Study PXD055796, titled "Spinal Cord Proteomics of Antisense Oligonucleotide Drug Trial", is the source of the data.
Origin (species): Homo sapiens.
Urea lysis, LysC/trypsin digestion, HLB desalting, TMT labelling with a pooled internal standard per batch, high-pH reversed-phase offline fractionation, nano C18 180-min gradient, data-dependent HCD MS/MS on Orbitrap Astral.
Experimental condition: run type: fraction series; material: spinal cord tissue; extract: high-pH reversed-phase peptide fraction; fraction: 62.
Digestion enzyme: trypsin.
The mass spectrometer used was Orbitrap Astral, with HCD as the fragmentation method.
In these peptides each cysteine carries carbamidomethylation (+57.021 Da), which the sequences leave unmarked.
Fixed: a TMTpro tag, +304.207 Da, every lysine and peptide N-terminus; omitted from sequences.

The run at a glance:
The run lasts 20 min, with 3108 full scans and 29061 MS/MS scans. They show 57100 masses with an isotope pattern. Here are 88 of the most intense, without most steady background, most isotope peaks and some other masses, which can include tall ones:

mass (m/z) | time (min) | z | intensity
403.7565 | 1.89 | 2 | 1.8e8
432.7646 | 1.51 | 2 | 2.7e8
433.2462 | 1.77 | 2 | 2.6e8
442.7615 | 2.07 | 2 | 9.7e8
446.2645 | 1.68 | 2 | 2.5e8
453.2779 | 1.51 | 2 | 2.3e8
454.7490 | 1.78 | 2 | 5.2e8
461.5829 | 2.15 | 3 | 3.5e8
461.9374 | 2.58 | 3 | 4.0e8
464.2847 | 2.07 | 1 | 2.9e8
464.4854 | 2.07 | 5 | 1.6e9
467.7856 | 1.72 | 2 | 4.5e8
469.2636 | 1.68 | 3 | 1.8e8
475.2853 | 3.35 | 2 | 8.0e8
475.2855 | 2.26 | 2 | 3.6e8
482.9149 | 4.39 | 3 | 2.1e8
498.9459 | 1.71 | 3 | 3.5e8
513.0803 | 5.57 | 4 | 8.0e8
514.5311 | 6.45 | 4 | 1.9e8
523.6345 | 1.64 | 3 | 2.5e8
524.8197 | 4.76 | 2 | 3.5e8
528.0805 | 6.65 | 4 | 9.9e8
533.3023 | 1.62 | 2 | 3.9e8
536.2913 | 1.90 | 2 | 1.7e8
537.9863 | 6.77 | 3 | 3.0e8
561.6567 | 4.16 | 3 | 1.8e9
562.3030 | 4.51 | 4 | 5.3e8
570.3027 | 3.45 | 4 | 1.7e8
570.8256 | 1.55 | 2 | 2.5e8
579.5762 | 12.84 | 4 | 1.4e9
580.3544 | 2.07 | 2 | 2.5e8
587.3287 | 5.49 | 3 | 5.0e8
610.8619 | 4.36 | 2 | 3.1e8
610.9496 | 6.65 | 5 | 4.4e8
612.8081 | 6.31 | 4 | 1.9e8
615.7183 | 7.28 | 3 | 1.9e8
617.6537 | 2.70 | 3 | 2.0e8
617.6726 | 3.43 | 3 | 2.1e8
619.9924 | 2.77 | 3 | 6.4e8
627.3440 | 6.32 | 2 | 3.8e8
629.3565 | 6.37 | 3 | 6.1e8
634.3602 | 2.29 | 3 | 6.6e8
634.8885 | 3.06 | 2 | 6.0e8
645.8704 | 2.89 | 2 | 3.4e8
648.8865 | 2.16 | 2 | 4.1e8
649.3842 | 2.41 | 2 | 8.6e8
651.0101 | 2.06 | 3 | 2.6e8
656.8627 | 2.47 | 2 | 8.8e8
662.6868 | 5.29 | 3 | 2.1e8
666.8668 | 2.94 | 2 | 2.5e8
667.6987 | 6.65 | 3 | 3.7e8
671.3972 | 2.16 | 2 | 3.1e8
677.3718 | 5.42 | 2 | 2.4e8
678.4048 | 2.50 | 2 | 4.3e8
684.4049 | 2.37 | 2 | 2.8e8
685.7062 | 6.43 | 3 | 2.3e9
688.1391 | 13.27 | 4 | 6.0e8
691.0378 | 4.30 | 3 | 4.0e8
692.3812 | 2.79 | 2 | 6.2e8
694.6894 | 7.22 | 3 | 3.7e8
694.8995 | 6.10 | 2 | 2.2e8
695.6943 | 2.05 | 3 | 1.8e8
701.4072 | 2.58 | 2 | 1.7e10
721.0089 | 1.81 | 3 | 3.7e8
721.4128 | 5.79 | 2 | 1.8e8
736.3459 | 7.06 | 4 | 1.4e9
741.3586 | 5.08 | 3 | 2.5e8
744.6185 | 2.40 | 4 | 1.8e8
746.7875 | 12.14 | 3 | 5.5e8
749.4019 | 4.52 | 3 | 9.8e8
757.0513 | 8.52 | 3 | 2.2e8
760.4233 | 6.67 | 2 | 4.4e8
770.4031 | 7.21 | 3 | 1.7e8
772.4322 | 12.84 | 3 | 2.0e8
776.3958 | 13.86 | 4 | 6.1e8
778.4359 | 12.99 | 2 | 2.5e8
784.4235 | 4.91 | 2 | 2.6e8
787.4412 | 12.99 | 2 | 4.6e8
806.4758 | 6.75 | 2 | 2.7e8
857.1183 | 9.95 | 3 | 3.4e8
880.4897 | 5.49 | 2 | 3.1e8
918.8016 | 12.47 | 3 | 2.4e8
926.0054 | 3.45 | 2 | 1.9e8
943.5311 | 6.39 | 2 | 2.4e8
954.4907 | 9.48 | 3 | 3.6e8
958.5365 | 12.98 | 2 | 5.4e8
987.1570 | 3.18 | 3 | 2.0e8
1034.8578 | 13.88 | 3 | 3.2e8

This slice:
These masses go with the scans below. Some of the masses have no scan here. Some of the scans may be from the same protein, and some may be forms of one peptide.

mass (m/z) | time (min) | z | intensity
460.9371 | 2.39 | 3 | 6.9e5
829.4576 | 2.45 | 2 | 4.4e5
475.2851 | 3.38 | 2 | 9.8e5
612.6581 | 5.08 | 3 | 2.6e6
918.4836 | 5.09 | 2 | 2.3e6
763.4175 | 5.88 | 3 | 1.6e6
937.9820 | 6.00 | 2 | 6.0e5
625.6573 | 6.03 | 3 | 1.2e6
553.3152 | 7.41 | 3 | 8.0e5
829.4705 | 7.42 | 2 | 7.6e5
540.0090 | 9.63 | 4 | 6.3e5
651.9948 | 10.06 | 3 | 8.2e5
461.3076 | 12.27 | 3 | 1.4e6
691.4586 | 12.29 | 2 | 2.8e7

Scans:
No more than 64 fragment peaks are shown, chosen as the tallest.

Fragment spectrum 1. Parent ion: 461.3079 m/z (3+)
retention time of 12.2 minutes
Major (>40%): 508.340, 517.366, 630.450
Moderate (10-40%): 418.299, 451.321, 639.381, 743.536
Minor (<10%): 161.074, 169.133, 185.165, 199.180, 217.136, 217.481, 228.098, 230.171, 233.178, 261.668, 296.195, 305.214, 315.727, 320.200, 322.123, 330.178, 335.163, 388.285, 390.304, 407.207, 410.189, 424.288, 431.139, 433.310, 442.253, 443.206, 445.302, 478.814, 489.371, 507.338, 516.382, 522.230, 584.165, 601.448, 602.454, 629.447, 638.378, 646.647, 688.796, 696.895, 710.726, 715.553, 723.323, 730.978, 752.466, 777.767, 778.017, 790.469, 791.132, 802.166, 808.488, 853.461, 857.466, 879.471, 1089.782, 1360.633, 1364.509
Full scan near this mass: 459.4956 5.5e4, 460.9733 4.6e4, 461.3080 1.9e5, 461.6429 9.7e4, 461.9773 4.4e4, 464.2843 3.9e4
Marked peaks:
y1 +K 451.32
y2 +G 508.34
y3 +M 639.38
y4 +L 752.47
b1 +L 418.30
b2 +V 517.37
b3 +L 630.45
b4 +L 743.54
y1-H2O 433.31
a1 390.30
a2 489.37
a3 602.45
whole tag 305.21
Sequence: LVLLMGK - very strong
Source protein: Profilin-1 (PFN1, P07737)

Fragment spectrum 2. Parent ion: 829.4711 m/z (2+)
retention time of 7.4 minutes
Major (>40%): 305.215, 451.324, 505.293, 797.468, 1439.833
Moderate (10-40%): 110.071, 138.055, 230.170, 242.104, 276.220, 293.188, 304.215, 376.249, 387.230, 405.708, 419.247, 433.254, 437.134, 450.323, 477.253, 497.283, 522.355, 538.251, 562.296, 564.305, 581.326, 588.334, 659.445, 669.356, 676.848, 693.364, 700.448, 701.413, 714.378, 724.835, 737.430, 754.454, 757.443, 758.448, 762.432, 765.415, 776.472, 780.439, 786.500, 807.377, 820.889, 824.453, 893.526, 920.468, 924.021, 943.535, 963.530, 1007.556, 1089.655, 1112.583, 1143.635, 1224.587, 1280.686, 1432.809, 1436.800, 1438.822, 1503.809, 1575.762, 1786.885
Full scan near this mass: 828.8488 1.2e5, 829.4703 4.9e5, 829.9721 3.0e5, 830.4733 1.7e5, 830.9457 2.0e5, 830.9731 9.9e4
Marked peaks:
y1 +K 451.32
y2 +A 522.36
y4 +EE 780.44
y5 +L 893.53
b1 +A 376.25
b2 +E 505.29
b4 +M[+15.9949]L 765.42
b6 +LE 1007.56
y4-H2O 762.43
b3-CH4SO 588.33
b4-CH4SO 701.41
b6-CH4SO 943.54
precursor-CH4SO²⁺ 797.47
whole tag 305.22
Sequence: AEM[+15.9949]LLEEAK - very strong
Source protein: Laminin subunit beta-1 (LAMB1, P07942)

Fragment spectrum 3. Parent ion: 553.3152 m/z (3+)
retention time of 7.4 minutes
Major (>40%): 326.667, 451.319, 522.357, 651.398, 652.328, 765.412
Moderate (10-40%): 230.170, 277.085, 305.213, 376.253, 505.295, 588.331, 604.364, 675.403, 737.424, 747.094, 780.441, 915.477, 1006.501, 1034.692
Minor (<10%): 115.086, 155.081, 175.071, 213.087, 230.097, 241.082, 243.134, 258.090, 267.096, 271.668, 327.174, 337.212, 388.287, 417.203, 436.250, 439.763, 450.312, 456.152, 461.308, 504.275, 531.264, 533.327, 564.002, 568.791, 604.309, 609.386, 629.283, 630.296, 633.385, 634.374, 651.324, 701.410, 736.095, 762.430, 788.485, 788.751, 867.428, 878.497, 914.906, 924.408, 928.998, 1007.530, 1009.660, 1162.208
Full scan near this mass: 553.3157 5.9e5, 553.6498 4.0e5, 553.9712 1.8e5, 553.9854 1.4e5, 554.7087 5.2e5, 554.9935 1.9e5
Same neutral mass as scan 2, at another charge and at about the same time. Recurring here: scan 2's b1, b2, b4, y1, y2 and y4.
Marked peaks:
y1 +K 451.32
y2 +A 522.36
y3 +E 651.40
y4 +E 780.44
b1 +A 376.25
b2 +E 505.30
b3 +M[+15.9949] 652.33
b4 +L 765.41
b5 +L 878.50
b6 +E 1007.53
y3-H2O 633.39
y3-NH3 634.37
y4-H2O 762.43
b3-CH4SO 588.33
b4-CH4SO 701.41
internal-LE 243.13
internal-EM[+15.9949] 277.09
whole tag 305.21
Sequence: AEM[+15.9949]LLEEAK - very strong
Source protein: Laminin subunit beta-1 (LAMB1, P07942)

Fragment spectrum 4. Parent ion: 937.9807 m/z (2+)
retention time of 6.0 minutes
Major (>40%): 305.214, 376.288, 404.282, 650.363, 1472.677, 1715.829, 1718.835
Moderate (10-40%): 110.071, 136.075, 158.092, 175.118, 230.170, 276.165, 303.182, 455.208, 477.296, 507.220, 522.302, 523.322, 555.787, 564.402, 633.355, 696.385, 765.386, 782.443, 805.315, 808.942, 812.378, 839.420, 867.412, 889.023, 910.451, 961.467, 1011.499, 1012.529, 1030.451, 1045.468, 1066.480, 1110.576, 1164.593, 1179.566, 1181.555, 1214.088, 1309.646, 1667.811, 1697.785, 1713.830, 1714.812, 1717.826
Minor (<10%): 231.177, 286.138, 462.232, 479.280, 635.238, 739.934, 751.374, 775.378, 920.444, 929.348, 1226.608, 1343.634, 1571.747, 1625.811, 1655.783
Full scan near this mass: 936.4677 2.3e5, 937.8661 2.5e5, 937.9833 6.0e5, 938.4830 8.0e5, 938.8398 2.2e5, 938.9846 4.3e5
Marked peaks:
y1 +R 175.12
y2 +T 276.17
y4 +FV 522.30
y5 +Q 650.36
y6 +D 765.39
y11 1179.57
b1 +V 404.28
b3 +YE 696.39
b7 1011.50
b8 +V 1110.58
y1-NH3 158.09
y8-NH3 961.47
a1 376.29
immonium Y 136.08
whole tag 305.21
Sequence: VYEGGSNVDQFVTR - very strong
Source protein: N-terminal EF-hand calcium-binding protein 2 (NECAB2, Q7Z6G3)

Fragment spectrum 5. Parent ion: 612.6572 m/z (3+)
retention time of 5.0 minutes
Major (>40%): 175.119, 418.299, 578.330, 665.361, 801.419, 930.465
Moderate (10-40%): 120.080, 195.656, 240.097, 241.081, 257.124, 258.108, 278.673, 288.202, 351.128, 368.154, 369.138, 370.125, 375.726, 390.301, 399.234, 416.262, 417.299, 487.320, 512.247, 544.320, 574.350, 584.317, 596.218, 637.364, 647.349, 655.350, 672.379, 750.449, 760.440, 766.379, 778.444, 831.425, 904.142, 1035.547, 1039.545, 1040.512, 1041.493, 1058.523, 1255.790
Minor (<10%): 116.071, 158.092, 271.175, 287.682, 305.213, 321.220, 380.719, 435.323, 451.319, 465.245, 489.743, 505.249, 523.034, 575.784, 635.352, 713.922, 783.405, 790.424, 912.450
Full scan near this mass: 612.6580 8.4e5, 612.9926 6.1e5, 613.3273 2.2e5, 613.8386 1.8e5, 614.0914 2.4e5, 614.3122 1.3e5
Marked peaks:
y1 +R 175.12
y2 +L 288.20
y3 +Q 416.26
y4 +Q 544.32
y5 +Q 672.38
y6 +E 801.42
y7 +E 930.47
y8 +Q 1058.52
b1 +I 418.30
b2 +C 578.33
b3 +S 665.36
b4 +L 778.44
b6 +QE 1035.55
y1-NH3 158.09
y2-NH3 271.18
y3-NH3 399.23
y5-NH3 655.35
y6-H2O 783.41
y7-H2O 912.45
y8-H2O 1040.51
y8-NH3 1041.49
b3-H2O 647.35
b4-H2O 760.44
a1 390.30
a3 637.36
a4 750.45
internal-QE-H2O 240.10
internal-QQ 257.12
internal-QE 258.11
whole tag 305.21
Sequence: ICSLQEEQQQLR - very strong
Source protein: RUN and FYVE domain-containing protein 1 (RUFY1, Q96T51)

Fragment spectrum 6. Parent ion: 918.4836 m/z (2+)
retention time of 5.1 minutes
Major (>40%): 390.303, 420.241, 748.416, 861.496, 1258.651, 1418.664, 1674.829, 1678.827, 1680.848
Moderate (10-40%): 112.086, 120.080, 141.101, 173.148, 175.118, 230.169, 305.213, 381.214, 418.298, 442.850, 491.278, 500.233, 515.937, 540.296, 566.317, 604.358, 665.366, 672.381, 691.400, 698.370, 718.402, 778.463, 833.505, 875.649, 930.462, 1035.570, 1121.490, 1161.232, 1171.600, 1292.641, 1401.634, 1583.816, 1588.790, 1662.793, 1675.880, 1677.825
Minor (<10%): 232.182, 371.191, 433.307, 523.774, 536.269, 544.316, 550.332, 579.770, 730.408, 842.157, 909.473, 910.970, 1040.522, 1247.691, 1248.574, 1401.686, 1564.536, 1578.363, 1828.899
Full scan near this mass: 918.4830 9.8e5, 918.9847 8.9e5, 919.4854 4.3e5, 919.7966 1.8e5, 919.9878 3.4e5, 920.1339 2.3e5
The same neutral mass as scan 5, at another charge and at about the same time. Shared peaks include that scan's b1, b3, y1, y4, y5 and y7.
Marked peaks:
y1 +R 175.12
y4 +QQL 544.32
y5 +Q 672.38
y7 +EE 930.46
y9 +LQ 1171.60
y10 +S 1258.65
y11 +C 1418.66
b1 +I 418.30
b3 +CS 665.37
b8 1292.64
y8-H2O 1040.52
y11-NH3 1401.63
a1 390.30
a2 550.33
precursor-H2O²⁺ 909.47
internal-LQE 371.19
internal-LQEE 500.23
immonium R-NH3 112.09
whole tag 305.21
Sequence: ICSLQEEQQQLR - very strong
Source protein: RUN and FYVE domain-containing protein 1 (RUFY1, Q96T51)

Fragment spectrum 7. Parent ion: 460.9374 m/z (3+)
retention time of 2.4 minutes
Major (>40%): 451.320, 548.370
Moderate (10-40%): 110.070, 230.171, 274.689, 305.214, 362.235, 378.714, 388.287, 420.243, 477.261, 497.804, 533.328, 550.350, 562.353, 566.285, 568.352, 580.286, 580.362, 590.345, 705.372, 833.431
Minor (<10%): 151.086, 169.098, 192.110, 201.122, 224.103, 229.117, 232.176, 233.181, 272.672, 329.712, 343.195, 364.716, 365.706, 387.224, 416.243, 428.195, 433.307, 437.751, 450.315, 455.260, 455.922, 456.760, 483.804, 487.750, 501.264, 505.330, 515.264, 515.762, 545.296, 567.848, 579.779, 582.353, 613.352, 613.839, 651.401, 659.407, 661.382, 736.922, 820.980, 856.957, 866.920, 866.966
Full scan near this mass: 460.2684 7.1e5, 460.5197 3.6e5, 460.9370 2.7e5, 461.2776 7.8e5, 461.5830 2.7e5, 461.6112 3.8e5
Marked peaks:
y1 +K 451.32
y2 +P 548.37
y2²⁺ 274.69
b1 +G 362.24
b2 +D 477.26
b3 +L 590.35
b4 +D 705.37
b5 +Q 833.43
y1-H2O 433.31
y3-NH3 659.41
y4-H2O²⁺ 387.22
a3 562.35
precursor-NH3³⁺ 455.26
internal-DL-CO 201.12
internal-DL 229.12
whole tag 305.21
Sequence: GDLDQPK - very strong
Source protein: Vacuolar protein sorting-associated protein 53 homolog (VPS53, Q5VIR6)

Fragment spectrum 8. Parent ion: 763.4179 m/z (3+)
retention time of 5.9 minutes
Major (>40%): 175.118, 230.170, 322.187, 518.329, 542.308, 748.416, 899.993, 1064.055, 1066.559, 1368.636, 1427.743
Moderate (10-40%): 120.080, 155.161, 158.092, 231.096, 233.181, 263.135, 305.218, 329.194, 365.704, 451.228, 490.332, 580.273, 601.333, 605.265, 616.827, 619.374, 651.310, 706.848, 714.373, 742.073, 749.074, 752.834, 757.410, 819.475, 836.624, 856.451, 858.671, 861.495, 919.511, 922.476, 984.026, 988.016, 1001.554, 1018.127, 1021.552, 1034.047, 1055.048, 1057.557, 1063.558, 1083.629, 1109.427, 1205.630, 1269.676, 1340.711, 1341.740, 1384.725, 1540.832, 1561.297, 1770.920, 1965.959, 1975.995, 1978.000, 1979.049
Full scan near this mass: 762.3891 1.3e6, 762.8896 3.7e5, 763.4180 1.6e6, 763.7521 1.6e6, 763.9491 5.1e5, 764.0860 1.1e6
Marked peaks:
y1 +R 175.12
y2 +F 322.19
y3 +E 451.23
y4 +E 580.27
y5 +A 651.31
y6²⁺ +K 542.31
y8 +AD 1269.68
y9 +A 1340.71
y10 +S 1427.74
y10²⁺ 714.37
y11 +I 1540.83
y13 +TE 1770.92
b3 +GGV 518.33
b4 +T 619.37
b5 +E 748.42
b6 +I 861.50
b10 1205.63
b11²⁺ +K 819.48
b13²⁺ +AE 919.51
b14²⁺ +E 984.03
b15²⁺ +F 1057.56
y1-NH3 158.09
b8-H2O 1001.55
a3 490.33
precursor-H2O³⁺ 757.41
internal-TE 231.10
immonium F 120.08
Sequence: GGVTEISAADKAEEFR - very strong
Source protein: Xaa-Pro aminopeptidase 1 (XPNPEP1, Q9NQW7)

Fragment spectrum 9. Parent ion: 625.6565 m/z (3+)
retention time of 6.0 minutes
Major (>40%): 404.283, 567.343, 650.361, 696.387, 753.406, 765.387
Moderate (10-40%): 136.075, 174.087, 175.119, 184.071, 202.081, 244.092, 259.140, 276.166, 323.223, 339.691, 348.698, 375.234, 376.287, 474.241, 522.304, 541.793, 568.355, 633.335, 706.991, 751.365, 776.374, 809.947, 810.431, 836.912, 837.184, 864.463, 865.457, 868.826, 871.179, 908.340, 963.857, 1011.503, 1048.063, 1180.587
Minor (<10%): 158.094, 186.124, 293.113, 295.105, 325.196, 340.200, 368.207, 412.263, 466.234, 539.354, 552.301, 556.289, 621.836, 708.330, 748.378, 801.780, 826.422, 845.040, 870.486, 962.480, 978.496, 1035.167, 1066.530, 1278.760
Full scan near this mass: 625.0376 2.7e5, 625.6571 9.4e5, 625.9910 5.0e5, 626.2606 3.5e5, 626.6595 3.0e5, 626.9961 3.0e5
Same neutral mass as scan 4, in a different charge state and at about the same time. The peaks in common include scan 4's b1, b3, b7, y1, y2, y4, y5 and y6.
Marked peaks:
y1 +R 175.12
y2 +T 276.17
y3 +V 375.23
y4 +F 522.30
y5 +Q 650.36
y6 +D 765.39
y7 +V 864.46
y8 +N 978.50
b1 +V 404.28
b2 +Y 567.34
b3 +E 696.39
b4 +G 753.41
b5 +G 810.43
b7 +SN 1011.50
y1-NH3 158.09
y2-NH3 259.14
y5-NH3 633.34
a1 376.29
a2 539.35
internal-SN-CO 174.09
internal-SN-H2O 184.07
internal-SN 202.08
internal-DQ 244.09
internal-YE 293.11
immonium Y 136.08
Sequence: VYEGGSNVDQFVTR - very strong
Source protein: N-terminal EF-hand calcium-binding protein 2 (NECAB2, Q7Z6G3)

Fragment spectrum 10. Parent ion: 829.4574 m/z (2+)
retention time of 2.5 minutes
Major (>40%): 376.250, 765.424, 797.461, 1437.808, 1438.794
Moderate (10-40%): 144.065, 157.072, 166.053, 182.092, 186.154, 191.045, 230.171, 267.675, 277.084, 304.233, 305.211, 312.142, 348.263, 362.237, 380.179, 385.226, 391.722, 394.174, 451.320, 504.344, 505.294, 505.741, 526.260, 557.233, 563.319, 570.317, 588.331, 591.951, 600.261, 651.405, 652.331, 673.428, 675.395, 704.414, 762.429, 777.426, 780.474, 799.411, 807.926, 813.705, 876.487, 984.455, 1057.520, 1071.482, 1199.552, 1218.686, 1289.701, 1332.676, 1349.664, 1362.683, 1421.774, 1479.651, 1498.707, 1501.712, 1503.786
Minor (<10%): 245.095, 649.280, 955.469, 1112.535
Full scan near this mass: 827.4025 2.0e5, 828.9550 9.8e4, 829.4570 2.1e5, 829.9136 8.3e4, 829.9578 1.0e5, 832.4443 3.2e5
Marked peaks:
y1 +K 451.32
y3 +EA 651.41
b1 +A 376.25
b2 +E 505.29
b3 +M[+15.9949] 652.33
b4 +L 765.42
y2-H2O 504.34
y5-NH3 876.49
b3-CH4SO 588.33
a1 348.26
precursor-CH4SO²⁺ 797.46
Sequence: AEM[+15.9949]LQNEAK - weak
Source protein: Laminin subunit beta-1 (LAMB1, P07942), if the peptide is right

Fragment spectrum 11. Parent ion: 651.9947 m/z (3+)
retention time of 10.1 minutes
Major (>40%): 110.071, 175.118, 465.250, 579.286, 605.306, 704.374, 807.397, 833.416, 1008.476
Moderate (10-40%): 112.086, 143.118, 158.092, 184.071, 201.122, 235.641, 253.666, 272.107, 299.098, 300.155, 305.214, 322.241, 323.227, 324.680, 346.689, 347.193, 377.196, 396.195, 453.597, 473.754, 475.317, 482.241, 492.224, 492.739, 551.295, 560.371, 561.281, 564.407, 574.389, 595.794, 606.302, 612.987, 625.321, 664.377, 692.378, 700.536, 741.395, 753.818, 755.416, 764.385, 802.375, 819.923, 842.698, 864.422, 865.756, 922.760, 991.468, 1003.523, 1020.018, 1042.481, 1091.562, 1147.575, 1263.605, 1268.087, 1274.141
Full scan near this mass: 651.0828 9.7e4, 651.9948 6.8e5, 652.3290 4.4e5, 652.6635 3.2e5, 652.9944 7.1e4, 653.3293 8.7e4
Marked peaks:
y1 +R 175.12
y3 +AM 377.20
y4 +D 492.22
y5 +I 605.31
y6 +V 704.37
y7 +E 833.42
y8²⁺ +L 473.75
y9 +G 1003.52
y11 +GS 1147.58
b2 +CN 579.29
b3 +L 692.38
b4 +D 807.40
b5 +G 864.42
b7 +SG 1008.48
y1-NH3 158.09
b2-H2O 561.28
a2 551.30
a3 664.38
internal-GLE 300.16
immonium R-NH3 112.09
whole tag 305.21
Sequence: CNLDGSGLEVIDAMR - very strong
Source protein: Prolow-density lipoprotein receptor-related protein 1 (LRP1, Q07954)

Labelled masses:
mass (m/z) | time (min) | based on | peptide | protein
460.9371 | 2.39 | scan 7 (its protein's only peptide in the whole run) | GDLDQPK | VPS53 (rests on one peptide)
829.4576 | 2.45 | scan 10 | AEM[+15.9949]LQNEAK (uncertain) | LAMB1, if the peptide is right
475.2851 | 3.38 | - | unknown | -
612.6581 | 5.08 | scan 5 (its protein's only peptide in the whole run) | ICSLQEEQQQLR | RUFY1 (rests on one peptide)
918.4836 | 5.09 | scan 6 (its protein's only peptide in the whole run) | ICSLQEEQQQLR | RUFY1 (rests on one peptide)
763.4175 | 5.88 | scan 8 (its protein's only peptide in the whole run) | GGVTEISAADKAEEFR | XPNPEP1 (rests on one peptide)
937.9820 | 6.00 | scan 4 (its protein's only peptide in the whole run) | VYEGGSNVDQFVTR | NECAB2 (rests on one peptide)
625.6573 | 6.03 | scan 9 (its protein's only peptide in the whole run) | VYEGGSNVDQFVTR | NECAB2 (rests on one peptide)
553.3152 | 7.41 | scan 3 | AEM[+15.9949]LLEEAK | LAMB1
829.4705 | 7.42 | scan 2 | AEM[+15.9949]LLEEAK | LAMB1
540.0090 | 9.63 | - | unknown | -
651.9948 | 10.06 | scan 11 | CNLDGSGLEVIDAMR | LRP1
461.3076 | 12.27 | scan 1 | LVLLMGK | PFN1
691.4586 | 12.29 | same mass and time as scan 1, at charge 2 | LVLLMGK | PFN1